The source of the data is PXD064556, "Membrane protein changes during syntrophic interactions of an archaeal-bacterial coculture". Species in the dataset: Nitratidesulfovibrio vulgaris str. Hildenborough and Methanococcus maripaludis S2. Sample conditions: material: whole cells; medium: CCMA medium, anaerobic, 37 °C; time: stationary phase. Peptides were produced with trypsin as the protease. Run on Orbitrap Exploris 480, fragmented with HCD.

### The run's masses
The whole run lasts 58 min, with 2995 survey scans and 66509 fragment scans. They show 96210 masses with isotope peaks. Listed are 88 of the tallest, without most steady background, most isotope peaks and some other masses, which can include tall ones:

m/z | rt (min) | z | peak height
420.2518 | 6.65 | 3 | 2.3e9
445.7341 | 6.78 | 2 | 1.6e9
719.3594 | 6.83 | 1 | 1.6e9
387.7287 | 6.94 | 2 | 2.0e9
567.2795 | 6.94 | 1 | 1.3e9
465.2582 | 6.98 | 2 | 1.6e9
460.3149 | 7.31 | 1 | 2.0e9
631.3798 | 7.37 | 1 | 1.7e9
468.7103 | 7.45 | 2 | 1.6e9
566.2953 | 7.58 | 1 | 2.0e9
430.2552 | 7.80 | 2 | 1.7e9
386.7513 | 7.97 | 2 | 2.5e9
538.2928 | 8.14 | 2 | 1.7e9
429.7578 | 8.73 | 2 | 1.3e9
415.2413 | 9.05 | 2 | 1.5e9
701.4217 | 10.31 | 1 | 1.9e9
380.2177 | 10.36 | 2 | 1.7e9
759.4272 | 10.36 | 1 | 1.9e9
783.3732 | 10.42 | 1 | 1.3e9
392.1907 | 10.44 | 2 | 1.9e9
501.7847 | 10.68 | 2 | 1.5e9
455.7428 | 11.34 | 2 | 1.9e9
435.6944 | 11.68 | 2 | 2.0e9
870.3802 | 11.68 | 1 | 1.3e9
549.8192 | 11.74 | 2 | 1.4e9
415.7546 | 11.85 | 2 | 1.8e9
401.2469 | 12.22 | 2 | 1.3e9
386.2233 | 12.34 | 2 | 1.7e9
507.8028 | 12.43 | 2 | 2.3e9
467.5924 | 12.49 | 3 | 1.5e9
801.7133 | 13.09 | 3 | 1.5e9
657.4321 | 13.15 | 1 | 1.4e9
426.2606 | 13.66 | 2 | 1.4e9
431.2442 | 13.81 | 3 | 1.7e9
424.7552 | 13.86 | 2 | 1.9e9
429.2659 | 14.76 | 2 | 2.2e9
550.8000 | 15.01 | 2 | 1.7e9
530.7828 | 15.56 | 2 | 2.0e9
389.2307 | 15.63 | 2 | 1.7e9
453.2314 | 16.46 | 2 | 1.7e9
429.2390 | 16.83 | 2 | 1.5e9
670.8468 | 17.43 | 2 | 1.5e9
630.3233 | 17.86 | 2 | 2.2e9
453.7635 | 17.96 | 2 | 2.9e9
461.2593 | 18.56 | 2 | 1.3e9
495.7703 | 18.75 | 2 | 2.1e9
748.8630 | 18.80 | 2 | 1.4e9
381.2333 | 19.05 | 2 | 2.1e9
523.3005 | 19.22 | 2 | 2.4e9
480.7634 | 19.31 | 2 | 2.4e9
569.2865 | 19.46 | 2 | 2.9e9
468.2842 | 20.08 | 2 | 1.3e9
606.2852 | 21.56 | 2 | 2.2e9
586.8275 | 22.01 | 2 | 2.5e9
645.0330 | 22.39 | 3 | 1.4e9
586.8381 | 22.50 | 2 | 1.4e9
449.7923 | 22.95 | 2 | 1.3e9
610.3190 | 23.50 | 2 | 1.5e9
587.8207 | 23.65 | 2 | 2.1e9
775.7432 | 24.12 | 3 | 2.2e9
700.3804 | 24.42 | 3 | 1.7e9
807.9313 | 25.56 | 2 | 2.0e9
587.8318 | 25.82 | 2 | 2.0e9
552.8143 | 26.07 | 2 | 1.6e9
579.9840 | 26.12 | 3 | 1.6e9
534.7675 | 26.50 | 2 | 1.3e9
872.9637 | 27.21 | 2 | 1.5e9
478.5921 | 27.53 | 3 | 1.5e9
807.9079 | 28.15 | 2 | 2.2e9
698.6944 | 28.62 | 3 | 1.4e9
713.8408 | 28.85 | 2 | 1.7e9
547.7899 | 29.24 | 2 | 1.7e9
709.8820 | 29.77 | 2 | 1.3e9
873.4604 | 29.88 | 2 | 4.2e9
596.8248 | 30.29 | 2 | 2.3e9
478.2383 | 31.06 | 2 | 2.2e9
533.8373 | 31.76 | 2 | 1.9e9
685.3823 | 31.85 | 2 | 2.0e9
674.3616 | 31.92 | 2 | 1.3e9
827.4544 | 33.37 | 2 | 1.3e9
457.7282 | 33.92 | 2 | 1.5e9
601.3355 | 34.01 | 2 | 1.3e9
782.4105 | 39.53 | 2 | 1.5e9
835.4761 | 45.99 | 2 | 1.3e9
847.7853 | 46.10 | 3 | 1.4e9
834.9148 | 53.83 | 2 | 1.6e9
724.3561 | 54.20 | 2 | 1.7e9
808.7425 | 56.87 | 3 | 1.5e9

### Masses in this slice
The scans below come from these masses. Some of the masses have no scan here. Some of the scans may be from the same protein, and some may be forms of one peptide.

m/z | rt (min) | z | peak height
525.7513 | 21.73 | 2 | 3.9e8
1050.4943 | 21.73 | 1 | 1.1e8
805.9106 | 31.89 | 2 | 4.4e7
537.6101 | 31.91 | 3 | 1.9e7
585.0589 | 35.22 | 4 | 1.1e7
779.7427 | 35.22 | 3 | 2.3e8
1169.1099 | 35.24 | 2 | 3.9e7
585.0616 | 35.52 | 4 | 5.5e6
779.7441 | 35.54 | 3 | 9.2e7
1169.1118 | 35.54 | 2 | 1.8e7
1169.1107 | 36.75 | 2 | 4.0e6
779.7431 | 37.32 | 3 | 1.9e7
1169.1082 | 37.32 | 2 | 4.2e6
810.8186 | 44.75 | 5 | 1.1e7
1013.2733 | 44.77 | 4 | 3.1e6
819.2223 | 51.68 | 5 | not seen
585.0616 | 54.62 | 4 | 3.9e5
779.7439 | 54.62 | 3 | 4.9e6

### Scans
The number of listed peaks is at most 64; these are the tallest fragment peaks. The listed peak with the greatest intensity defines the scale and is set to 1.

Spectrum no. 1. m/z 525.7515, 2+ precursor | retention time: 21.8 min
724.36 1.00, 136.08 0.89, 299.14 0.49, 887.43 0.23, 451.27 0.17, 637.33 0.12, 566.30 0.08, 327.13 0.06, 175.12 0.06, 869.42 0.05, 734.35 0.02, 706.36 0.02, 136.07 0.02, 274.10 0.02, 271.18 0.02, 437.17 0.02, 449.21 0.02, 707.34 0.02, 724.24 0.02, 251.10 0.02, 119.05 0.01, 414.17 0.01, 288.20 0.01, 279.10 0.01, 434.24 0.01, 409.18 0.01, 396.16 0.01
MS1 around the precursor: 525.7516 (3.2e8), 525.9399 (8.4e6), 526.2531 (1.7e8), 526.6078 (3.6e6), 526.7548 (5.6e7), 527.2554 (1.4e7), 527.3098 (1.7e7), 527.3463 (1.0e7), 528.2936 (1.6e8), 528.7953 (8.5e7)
Possible peptides:
1. YYSADYLR	very strong
From: Sulfite reductase, dissimilatory-type subunit alpha (dsvA, P45574, Nitratidesulfovibrio vulgaris)
Fragment assignments: 724.36 is y6; 136.08 is immonium Y; 299.14 is a2; 887.43 is y7; 451.27 is y3; 637.33 is y5; 566.30 is y4; 327.13 is b2; 175.12 is y1; 869.42 is y7-H2O; 706.36 is y6-H2O; 274.10 is internal SAD; 271.18 is y2-NH3; 437.17 is internal YSAD; 707.34 is y6-NH3; 251.10 is internal YS; 414.17 is b3; 288.20 is y2; 279.10 is internal DY; 434.24 is y3-NH3; 396.16 is b3-H2O

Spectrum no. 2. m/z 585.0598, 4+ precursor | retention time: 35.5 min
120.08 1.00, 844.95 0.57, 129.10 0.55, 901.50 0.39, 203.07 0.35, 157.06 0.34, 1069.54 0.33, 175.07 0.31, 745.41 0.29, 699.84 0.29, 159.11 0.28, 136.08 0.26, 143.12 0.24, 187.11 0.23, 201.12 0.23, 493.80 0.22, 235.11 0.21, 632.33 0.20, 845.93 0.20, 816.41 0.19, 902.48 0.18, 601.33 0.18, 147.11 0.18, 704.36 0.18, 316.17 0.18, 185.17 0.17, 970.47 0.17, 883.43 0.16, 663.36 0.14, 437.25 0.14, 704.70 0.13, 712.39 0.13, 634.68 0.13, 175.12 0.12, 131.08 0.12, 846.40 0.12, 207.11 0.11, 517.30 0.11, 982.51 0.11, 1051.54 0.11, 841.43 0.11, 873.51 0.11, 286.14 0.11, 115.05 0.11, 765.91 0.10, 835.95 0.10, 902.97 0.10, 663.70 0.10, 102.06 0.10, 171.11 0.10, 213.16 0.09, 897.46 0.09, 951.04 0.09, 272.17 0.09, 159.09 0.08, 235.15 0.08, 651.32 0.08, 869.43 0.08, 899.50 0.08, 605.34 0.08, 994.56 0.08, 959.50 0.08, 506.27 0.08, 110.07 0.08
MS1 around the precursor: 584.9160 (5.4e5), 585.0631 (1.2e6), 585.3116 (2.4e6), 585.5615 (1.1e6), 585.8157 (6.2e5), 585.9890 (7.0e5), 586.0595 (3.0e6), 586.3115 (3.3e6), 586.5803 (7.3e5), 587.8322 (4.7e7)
Possible peptides:
1. SDFSVIGTWKDDIKIDAEAVK	very strong
From: Sulfite reductase, dissimilatory-type subunit alpha (dsvA, P45574, Nitratidesulfovibrio vulgaris)
Fragment assignments: 120.08 is immonium F; 844.95 is y15++; 129.10 is y1-H2O; 901.50 is y16++; 203.07 is b2; 175.07 is a2; 745.41 is y7; 159.11 is y3++; 143.12 is internal IG-CO; 187.11 is internal SV; 493.80 is y9++; 235.11 is internal FS; 632.33 is y6; 601.33 is y16+++; 147.11 is y1; 185.17 is internal VI-CO; 663.36 is y18+++; 437.25 is y8++; 712.39 is y19+++; 207.11 is internal FS-CO; 517.30 is y5; 873.51 is y8; 765.91 is y13++; 835.95 is y15-H2O++; 102.06 is immonium E; 171.11 is internal IG; 213.16 is internal VI; 951.04 is y17++; 159.09 is immonium W; 994.56 is y18++

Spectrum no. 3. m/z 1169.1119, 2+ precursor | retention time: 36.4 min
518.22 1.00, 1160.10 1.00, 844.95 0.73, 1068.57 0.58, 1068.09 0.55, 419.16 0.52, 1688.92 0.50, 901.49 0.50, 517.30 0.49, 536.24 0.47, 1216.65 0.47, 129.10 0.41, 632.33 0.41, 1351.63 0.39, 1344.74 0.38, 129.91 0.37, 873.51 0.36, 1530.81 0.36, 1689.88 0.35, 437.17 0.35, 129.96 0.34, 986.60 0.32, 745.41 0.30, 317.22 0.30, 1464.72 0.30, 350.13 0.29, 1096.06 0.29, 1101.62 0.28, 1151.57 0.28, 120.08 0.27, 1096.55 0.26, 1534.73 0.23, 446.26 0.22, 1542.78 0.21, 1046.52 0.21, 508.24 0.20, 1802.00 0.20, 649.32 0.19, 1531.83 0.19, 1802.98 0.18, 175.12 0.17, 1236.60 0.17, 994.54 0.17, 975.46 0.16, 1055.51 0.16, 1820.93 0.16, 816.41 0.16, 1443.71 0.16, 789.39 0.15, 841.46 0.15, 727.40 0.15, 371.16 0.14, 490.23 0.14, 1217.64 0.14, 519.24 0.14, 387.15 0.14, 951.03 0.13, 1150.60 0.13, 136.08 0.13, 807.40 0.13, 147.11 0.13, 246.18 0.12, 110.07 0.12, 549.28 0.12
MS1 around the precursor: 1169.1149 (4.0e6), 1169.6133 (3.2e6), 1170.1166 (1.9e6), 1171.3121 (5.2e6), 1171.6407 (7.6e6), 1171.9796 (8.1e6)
The same neutral mass as scan 2, in a different charge state. Recurring here: scan 2's y5, y6, y7, y8, y15++, y16++, y17++ and y18++.
Possible peptides:
1. SDFSVIGTWKDDIKIDAEAVK	very strong
From: Sulfite reductase, dissimilatory-type subunit alpha (dsvA, P45574, Nitratidesulfovibrio vulgaris)
Fragment assignments: 518.22 is b5-H2O; 1160.10 is precursor-H2O++; 844.95 is y15++; 1068.09 is y19++; 419.16 is b4-H2O; 1688.92 is y15; 901.49 is y16++; 517.30 is y5; 536.24 is b5; 1216.65 is y11; 129.10 is y1-H2O; 632.33 is y6; 1351.63 is b12; 1344.74 is y12; 873.51 is y8; 1530.81 is y13; 437.17 is b4; 986.60 is y9; 745.41 is y7; 317.22 is y3; 1464.72 is b13; 350.13 is b3; 1096.06 is b20++; 1101.62 is y10; 120.08 is immonium F; 446.26 is y4; 1046.52 is b19++; 1802.00 is y16; 649.32 is b6; 1236.60 is b11; 994.54 is y18++; 975.46 is b9-H2O; 1820.93 is b16; 789.39 is b8-H2O; 727.40 is y7-H2O; 387.15 is internal DAEA; 951.03 is y17++; 807.40 is b8; 147.11 is y1; 246.18 is y2

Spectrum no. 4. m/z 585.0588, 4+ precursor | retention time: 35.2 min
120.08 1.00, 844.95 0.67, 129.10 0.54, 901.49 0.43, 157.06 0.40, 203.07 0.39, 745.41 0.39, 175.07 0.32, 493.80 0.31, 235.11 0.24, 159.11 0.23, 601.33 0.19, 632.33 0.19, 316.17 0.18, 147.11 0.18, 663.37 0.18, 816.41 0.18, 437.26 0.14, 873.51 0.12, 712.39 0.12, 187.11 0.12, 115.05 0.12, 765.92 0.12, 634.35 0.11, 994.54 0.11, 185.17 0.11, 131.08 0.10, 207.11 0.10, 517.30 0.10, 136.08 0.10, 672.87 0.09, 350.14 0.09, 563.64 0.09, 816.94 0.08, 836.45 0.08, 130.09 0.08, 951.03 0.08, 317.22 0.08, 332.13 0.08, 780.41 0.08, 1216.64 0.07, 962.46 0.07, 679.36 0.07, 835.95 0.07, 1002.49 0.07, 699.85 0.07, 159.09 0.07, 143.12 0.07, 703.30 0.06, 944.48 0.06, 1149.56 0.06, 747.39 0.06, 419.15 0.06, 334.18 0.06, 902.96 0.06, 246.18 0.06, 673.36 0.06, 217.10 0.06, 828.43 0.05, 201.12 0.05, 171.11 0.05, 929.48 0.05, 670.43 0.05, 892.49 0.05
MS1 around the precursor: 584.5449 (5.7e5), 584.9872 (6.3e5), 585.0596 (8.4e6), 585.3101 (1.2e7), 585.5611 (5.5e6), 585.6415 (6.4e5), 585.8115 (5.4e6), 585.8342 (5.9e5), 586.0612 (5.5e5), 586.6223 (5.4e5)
The same neutral mass as scan 3, at another charge. Shared peaks include scan 3's y6, y7, y8, y11, y15++, y16++, y17++ and y18++.
Possible peptides:
1. SDFSVIGTWKDDIKIDAEAVK	very strong
From: Sulfite reductase, dissimilatory-type subunit alpha (dsvA, P45574, Nitratidesulfovibrio vulgaris)
Fragment assignments: 120.08 is immonium F; 844.95 is y15++; 129.10 is y1-H2O; 901.49 is y16++; 203.07 is b2; 745.41 is y7; 175.07 is a2; 493.80 is y9++; 235.11 is internal FS; 159.11 is y3++; 601.33 is y16+++; 632.33 is y6; 316.17 is internal FSV-H2O; 147.11 is y1; 663.37 is y18+++; 437.26 is y8++; 873.51 is y8; 712.39 is y19+++; 187.11 is internal SV; 765.92 is y13++; 634.35 is y17+++; 994.54 is y18++; 207.11 is internal FS-CO; 517.30 is y5; 672.87 is y12++; 350.14 is b3; 563.64 is y15+++; 836.45 is y15-NH3++; 130.09 is y1-NH3; 951.03 is y17++; 317.22 is y3; 332.13 is b3-H2O; 1216.64 is y11; 835.95 is y15-H2O++; 1002.49 is b18-NH3++; 159.09 is immonium W; 143.12 is internal IG-CO; 419.15 is b4-H2O; 334.18 is internal FSV; 246.18 is y2; 217.10 is internal FS-H2O; 171.11 is internal IG; 892.49 is y16-H2O++

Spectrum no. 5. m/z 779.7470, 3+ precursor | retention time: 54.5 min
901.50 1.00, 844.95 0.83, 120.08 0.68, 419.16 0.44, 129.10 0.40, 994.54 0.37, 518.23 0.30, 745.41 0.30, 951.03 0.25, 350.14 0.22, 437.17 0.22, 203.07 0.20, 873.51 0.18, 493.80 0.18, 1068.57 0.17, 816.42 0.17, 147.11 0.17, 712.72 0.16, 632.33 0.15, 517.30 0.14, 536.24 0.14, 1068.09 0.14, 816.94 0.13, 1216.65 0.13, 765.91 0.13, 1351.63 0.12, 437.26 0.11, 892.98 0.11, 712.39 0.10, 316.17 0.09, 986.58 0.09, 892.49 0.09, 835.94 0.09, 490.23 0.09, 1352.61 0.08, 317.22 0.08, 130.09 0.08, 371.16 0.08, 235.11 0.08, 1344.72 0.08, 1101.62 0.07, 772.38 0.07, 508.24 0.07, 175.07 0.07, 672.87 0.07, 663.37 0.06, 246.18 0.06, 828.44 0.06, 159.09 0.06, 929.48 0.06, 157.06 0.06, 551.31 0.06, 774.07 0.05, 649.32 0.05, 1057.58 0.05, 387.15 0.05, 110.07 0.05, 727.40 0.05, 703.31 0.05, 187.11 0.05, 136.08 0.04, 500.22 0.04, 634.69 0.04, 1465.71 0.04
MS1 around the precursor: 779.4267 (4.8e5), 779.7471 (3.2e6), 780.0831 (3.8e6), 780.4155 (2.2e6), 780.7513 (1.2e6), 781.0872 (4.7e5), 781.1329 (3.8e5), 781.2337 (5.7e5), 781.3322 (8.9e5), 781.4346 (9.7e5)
Same neutral mass as scan 2, at another charge, but 19 min later. Recurring here: that scan's y9++, y13++, y15++, y16++, y17++, y18++, y18+++ and y19+++.
Possible peptides:
1. SDFSVIGTWKDDIKIDAEAVK	very strong
From: Sulfite reductase, dissimilatory-type subunit alpha (dsvA, P45574, Nitratidesulfovibrio vulgaris)
Fragment assignments: 901.50 is y16++; 844.95 is y15++; 120.08 is immonium F; 419.16 is b4-H2O; 129.10 is y1-H2O; 994.54 is y18++; 518.23 is b5-H2O; 745.41 is y7; 951.03 is y17++; 350.14 is b3; 437.17 is b4; 203.07 is b2; 873.51 is y8; 493.80 is y9++; 147.11 is y1; 712.72 is y19+++ M+1; 632.33 is y6; 517.30 is y5; 536.24 is b5; 1068.09 is y19++; 1216.65 is y11; 765.91 is y13++; 1351.63 is b12; 437.26 is y8++; 892.98 is y16-NH3++; 712.39 is y19+++; 892.49 is y16-H2O++; 835.94 is y15-H2O++; 317.22 is y3; 130.09 is y1-NH3; 235.11 is internal FS; 1101.62 is y10; 508.24 is a5; 175.07 is a2; 672.87 is y12++; 663.37 is y18+++; 246.18 is y2; 159.09 is immonium W; 551.31 is y10++; 774.07 is precursor-NH3+++; 649.32 is b6; 387.15 is internal DAEA; 727.40 is y7-H2O; 187.11 is internal SV

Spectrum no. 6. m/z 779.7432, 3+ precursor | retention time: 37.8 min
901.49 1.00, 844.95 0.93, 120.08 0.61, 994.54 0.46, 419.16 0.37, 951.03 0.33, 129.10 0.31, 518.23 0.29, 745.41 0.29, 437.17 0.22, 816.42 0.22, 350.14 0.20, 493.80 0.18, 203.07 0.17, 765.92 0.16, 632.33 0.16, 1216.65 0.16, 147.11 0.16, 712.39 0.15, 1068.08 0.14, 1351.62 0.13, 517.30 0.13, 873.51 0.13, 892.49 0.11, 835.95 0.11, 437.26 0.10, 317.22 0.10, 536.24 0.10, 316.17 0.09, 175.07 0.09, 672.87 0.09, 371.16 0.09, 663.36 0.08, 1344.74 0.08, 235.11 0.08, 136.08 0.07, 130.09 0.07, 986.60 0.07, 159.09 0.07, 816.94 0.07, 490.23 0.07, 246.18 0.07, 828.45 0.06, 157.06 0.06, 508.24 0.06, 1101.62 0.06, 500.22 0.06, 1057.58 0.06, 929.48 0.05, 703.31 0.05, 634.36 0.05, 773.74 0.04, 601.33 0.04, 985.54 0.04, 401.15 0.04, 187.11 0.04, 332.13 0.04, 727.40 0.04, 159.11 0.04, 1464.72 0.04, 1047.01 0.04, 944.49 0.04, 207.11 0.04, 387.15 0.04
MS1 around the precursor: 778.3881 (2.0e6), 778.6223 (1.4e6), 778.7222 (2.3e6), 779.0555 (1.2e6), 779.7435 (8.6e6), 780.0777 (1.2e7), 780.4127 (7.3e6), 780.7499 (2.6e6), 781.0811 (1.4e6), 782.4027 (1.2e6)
The same neutral mass as scan 3, at another charge. Shared peaks include that scan's y10, y11, y12, y15++, y16++, y17++, y18++ and y19++.
Possible peptides:
1. SDFSVIGTWKDDIKIDAEAVK	very strong
From: Sulfite reductase, dissimilatory-type subunit alpha (dsvA, P45574, Nitratidesulfovibrio vulgaris)
Fragment assignments: 901.49 is y16++; 844.95 is y15++; 120.08 is immonium F; 994.54 is y18++; 419.16 is b4-H2O; 951.03 is y17++; 129.10 is y1-H2O; 518.23 is b5-H2O; 745.41 is y7; 437.17 is b4; 350.14 is b3; 493.80 is y9++; 203.07 is b2; 765.92 is y13++; 632.33 is y6; 1216.65 is y11; 147.11 is y1; 712.39 is y19+++; 1068.08 is y19++; 1351.62 is b12; 517.30 is y5; 873.51 is y8; 892.49 is y16-H2O++; 835.95 is y15-H2O++; 437.26 is y8++; 317.22 is y3; 536.24 is b5; 175.07 is a2; 672.87 is y12++; 663.36 is y18+++; 1344.74 is y12; 235.11 is internal FS; 130.09 is y1-NH3; 986.60 is y9; 159.09 is immonium W; 246.18 is y2; 508.24 is a5; 1101.62 is y10; 773.74 is precursor-H2O+++; 985.54 is y18-H2O++; 187.11 is internal SV; 332.13 is b3-H2O; 727.40 is y7-H2O; 159.11 is y3++; 1464.72 is b13; 207.11 is internal FS-CO

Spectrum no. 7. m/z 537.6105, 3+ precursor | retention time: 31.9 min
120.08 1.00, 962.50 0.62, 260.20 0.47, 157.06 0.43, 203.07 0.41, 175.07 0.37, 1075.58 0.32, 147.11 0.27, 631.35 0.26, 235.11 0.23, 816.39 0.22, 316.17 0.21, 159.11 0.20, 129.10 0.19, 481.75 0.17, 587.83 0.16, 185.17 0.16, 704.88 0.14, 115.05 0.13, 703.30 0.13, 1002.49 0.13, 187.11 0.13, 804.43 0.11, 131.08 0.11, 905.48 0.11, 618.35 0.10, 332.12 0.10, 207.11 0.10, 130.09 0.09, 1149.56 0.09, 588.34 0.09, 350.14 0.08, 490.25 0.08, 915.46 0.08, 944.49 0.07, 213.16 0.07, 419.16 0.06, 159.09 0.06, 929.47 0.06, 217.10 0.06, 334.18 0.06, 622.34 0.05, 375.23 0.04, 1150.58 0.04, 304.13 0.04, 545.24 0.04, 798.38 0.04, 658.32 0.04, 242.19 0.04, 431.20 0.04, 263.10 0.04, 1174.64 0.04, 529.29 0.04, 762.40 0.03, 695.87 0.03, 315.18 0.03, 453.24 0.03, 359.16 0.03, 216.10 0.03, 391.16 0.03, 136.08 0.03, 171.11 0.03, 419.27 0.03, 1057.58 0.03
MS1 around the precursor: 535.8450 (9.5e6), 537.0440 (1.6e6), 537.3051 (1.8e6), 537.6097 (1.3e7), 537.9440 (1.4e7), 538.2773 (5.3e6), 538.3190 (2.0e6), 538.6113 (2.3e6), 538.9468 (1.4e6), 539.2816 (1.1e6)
Relative to scan 4, this peptide measures about 726.40 Da lighter. Shared peaks include scan 4's b2, b3 and y1. Moved by the same mass, divided by the ion's charge: scan 4's y11 to 490.25 (y4 here), y15++ to 481.75 (y8++ here), y17++ to 587.83 (y10++ here), y18++ to 631.35 (y11++ here).
Possible peptides:
1. SDFSVIGTWKDDIK	very strong
From: Sulfite reductase, dissimilatory-type subunit alpha (dsvA, P45574, Nitratidesulfovibrio vulgaris)
Fragment assignments: 120.08 is immonium F; 962.50 is y8; 260.20 is y2; 203.07 is b2; 175.07 is a2; 1075.58 is y9; 147.11 is y1; 631.35 is y11++; 235.11 is internal FS; 316.17 is internal FSV-H2O; 159.11 is internal SV-CO; 129.10 is y1-H2O; 481.75 is y8++; 587.83 is y10++; 185.17 is internal VI-CO; 704.88 is y12++; 187.11 is internal SV; 804.43 is y6; 905.48 is y7; 618.35 is y5; 332.12 is b3-H2O; 207.11 is internal FS-CO; 130.09 is y1-NH3; 350.14 is b3; 490.25 is y4; 944.49 is y8-H2O; 213.16 is internal VI; 419.16 is b4-H2O; 159.09 is immonium W; 217.10 is internal FS-H2O; 334.18 is internal FSV; 622.34 is y11-H2O++; 375.23 is y3; 545.24 is internal WKDD; 242.19 is y2-H2O; 263.10 is internal DF; 1174.64 is y10; 529.29 is y9-H2O++; 762.40 is y13++; 695.87 is y12-H2O++; 315.18 is internal WK; 453.24 is y7++; 359.16 is internal KDD; 171.11 is internal IG; 1057.58 is y9-H2O

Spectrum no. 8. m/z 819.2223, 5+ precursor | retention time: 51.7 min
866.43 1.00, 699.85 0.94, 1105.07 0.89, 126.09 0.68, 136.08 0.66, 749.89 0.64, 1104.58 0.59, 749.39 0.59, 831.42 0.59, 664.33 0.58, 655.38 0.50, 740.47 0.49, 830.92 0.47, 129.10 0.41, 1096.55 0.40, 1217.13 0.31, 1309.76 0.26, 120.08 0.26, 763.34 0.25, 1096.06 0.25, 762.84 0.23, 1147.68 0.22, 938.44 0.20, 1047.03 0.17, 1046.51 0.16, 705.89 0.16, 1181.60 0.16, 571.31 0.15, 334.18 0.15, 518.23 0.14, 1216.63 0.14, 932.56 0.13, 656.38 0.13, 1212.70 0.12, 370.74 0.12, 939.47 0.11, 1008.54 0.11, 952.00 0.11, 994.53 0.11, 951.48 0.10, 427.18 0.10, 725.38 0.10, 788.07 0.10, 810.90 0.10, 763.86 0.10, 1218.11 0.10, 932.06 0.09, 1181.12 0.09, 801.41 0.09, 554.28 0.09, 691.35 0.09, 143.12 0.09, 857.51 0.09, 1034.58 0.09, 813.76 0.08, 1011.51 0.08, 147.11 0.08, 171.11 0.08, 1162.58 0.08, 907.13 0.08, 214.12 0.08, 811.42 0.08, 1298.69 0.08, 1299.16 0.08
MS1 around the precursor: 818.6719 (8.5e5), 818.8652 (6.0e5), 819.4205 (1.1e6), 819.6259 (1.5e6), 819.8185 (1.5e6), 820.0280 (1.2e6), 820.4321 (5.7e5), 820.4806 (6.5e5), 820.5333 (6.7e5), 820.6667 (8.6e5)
Possible peptides:
1. SDFSVIGTWKDDIKIDAEAVK[+42.0106]AYVAGEFKPNAGAHSGR	strong
From: Sulfite reductase, dissimilatory-type subunit alpha (dsvA, P45574, Nitratidesulfovibrio vulgaris)
Fragment assignments: 866.43 is y9; 699.85 is y14++; 126.09 is immonium K(ac)-NH3; 136.08 is immonium Y; 749.89 is y15++ M+1; 749.39 is y15++; 831.42 is y16++ M+1; 664.33 is y13++; 830.92 is y16++; 1217.13 is b22++ M+1; 120.08 is immonium F; 1096.06 is b20++; 1046.51 is b19++; 571.31 is y11++; 334.18 is internal FSV; 518.23 is b5-H2O; 1216.63 is b22++; 994.53 is y10; 951.48 is y18++; 1181.12 is b21++; 554.28 is y16+++; 691.35 is y20+++; 143.12 is immonium K(ac); 811.42 is b22+++

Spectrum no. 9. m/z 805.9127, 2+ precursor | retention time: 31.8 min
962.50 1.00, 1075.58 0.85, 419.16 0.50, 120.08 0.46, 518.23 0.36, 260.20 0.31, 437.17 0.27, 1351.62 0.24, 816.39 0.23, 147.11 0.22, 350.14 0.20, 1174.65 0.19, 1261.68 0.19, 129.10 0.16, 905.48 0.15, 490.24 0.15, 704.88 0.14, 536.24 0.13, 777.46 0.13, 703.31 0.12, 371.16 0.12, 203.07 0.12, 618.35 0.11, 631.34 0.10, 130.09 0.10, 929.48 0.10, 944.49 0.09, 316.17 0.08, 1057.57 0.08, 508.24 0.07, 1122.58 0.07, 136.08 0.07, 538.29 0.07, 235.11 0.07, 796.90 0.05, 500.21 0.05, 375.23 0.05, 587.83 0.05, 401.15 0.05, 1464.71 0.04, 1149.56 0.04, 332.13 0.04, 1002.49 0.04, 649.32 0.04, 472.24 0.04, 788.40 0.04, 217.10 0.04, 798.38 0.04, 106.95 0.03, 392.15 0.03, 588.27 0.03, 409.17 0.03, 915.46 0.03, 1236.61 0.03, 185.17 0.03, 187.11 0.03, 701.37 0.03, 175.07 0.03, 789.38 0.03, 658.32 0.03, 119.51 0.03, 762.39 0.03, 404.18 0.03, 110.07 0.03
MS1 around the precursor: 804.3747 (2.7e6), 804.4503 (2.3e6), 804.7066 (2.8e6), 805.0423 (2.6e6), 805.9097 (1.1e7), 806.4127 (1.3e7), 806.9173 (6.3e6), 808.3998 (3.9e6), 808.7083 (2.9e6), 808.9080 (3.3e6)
The same neutral mass as scan 7, in a different charge state and at about the same time. Recurring here: scan 7's y7, y8, y9, y10, y10++, y11++, y12++ and y13++.
Possible peptides:
1. SDFSVIGTWKDDIK	very strong
From: Sulfite reductase, dissimilatory-type subunit alpha (dsvA, P45574, Nitratidesulfovibrio vulgaris)
Fragment assignments: 962.50 is y8; 1075.58 is y9; 419.16 is b4-H2O; 120.08 is immonium F; 518.23 is b5-H2O; 260.20 is y2; 437.17 is b4; 1351.62 is b12; 147.11 is y1; 350.14 is b3; 1174.65 is y10; 1261.68 is y11; 129.10 is y1-H2O; 905.48 is y7; 704.88 is y12++; 536.24 is b5; 203.07 is b2; 618.35 is y5; 631.34 is y11++; 130.09 is y1-NH3; 944.49 is y8-H2O; 1057.57 is y9-H2O; 508.24 is a5; 538.29 is y9++; 235.11 is internal FS; 796.90 is precursor-H2O++; 375.23 is y3; 587.83 is y10++; 1464.71 is b13; 332.13 is b3-H2O; 649.32 is b6; 472.24 is y4-H2O; 217.10 is internal FS-H2O; 409.17 is a4; 1236.61 is b11; 187.11 is internal SV; 175.07 is a2; 789.38 is b8-H2O; 762.39 is y13++

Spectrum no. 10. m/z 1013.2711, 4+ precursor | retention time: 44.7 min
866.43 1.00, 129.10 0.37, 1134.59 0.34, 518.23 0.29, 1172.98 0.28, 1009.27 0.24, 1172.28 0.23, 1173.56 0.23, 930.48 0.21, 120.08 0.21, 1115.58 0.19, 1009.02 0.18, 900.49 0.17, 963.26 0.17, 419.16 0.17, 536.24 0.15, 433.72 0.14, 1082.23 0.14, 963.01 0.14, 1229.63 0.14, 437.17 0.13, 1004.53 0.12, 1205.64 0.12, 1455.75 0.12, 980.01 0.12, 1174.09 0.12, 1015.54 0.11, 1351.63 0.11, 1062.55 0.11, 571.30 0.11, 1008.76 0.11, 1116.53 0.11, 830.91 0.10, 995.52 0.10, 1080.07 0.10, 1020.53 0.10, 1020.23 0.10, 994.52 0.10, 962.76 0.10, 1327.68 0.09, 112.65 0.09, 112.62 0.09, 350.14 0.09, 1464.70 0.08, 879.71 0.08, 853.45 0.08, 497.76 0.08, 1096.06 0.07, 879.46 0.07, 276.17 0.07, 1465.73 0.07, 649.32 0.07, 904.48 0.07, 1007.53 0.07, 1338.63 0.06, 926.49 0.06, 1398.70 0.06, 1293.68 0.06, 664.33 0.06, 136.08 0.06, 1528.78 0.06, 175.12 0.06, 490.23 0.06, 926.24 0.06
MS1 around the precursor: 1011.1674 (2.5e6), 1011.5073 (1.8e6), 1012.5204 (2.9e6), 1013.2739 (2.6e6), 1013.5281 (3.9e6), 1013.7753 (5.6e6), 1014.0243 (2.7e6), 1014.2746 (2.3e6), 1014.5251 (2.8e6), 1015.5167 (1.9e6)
Compared with scan 8, the neutral mass is about 42.02 Da lighter. Shared peaks include that scan's b20++, y9, y10, y11++, y13++ and y16++. Shifted by that mass, divided by the ion's charge: that scan's y18++ to 930.48.
Possible peptides:
1. SDFSVIGTWKDDIKIDAEAVKAYVAGEFKPNAGAHSGR	very strong
From: Sulfite reductase, dissimilatory-type subunit alpha (dsvA, P45574, Nitratidesulfovibrio vulgaris)
Fragment assignments: 866.43 is y9; 1134.59 is y32+++; 518.23 is b5-H2O; 1009.27 is precursor-NH3++++ M+1; 1172.28 is y33+++; 930.48 is y18++; 120.08 is immonium F; 1115.58 is y22++; 1009.02 is precursor-NH3++++; 900.49 is y26+++; 963.26 is y36++++ M+2; 419.16 is b4-H2O; 536.24 is b5; 433.72 is y9++; 963.01 is y36++++ M+1; 1229.63 is y24++; 437.17 is b4; 980.01 is y19++; 1015.54 is y20++; 1351.63 is b12; 571.30 is y11++; 1008.76 is precursor-H2O++++; 830.91 is y16++; 1080.07 is y21++; 994.52 is y10; 962.76 is y36++++; 350.14 is b3; 1464.70 is b13; 853.45 is b15++; 497.76 is y10++; 1096.06 is b20++; 276.17 is internal FK; 649.32 is b6; 1398.70 is y14; 1293.68 is y25++; 664.33 is y13++; 136.08 is immonium Y; 1528.78 is b28++; 175.12 is y1

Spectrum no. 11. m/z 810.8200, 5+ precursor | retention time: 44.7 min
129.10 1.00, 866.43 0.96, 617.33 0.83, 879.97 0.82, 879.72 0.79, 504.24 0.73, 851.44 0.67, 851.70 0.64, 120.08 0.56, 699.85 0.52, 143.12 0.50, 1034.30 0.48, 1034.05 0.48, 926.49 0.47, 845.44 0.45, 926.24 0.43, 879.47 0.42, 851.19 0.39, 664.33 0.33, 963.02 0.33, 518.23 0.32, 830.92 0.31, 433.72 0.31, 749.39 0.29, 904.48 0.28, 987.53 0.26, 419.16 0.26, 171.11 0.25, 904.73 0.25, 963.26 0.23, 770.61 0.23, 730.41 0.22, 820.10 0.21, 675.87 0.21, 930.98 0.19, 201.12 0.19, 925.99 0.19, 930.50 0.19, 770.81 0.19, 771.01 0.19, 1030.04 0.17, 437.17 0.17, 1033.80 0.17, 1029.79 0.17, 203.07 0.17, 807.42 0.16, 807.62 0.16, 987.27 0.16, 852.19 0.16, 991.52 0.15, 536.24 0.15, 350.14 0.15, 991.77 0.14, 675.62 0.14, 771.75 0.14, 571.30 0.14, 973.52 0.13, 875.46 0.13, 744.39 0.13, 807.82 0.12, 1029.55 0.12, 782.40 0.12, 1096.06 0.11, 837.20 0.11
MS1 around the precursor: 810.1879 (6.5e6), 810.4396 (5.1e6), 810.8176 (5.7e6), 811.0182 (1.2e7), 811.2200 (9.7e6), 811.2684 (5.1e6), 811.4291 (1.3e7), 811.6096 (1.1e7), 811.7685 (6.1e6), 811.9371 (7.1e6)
Same neutral mass as scan 10, at another charge and at about the same time. The peaks in common include scan 10's b4, b5, b20++, y9, y9++, y11++, y13++ and y16++.
Possible peptides:
1. SDFSVIGTWKDDIKIDAEAVKAYVAGEFKPNAGAHSGR	strong
From: Sulfite reductase, dissimilatory-type subunit alpha (dsvA, P45574, Nitratidesulfovibrio vulgaris)
Fragment assignments: 866.43 is y9; 120.08 is immonium F; 699.85 is y14++; 664.33 is y13++; 518.23 is b5-H2O; 830.92 is y16++; 433.72 is y9++; 749.39 is y15++; 419.16 is b4-H2O; 820.10 is y24+++; 437.17 is b4; 203.07 is b2; 807.42 is precursor-NH3^5; 807.62 is precursor-NH3^5 M+1; 536.24 is b5; 350.14 is b3; 571.30 is y11++; 807.82 is precursor-NH3^5 M+2; 782.40 is y23+++; 1096.06 is b20++

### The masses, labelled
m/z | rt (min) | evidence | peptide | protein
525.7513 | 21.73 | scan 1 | YYSADYLR | dsvA
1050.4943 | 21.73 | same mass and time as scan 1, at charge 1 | YYSADYLR | dsvA
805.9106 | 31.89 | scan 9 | SDFSVIGTWKDDIK | dsvA
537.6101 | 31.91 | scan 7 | SDFSVIGTWKDDIK | dsvA
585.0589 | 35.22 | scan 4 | SDFSVIGTWKDDIKIDAEAVK | dsvA
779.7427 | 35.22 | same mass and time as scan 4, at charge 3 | SDFSVIGTWKDDIKIDAEAVK | dsvA
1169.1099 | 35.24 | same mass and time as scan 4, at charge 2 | SDFSVIGTWKDDIKIDAEAVK | dsvA
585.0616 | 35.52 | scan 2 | SDFSVIGTWKDDIKIDAEAVK | dsvA
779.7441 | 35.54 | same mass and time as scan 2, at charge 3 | SDFSVIGTWKDDIKIDAEAVK | dsvA
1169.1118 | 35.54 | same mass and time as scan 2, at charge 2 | SDFSVIGTWKDDIKIDAEAVK | dsvA
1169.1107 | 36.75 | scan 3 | SDFSVIGTWKDDIKIDAEAVK | dsvA
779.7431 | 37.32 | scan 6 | SDFSVIGTWKDDIKIDAEAVK | dsvA
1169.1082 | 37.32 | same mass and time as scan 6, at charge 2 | SDFSVIGTWKDDIKIDAEAVK | dsvA
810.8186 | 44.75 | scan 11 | SDFSVIGTWKDDIKIDAEAVKAYVAGEFKPNAGAHSGR | dsvA
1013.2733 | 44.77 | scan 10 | SDFSVIGTWKDDIKIDAEAVKAYVAGEFKPNAGAHSGR | dsvA
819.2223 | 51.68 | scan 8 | SDFSVIGTWKDDIKIDAEAVK[+42.0106]AYVAGEFKPNAGAHSGR | dsvA
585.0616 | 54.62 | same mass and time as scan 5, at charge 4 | SDFSVIGTWKDDIKIDAEAVK | dsvA
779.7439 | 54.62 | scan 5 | SDFSVIGTWKDDIKIDAEAVK | dsvA

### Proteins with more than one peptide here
- Scans 1, 2, 3, 4, 5, 6, 7, 8, 9, 10 and 11: 4 peptides of Sulfite reductase, dissimilatory-type subunit alpha (dsvA, P45574, Nitratidesulfovibrio vulgaris). These scans cover residues 109-116 and 232-269 of its 437 residues.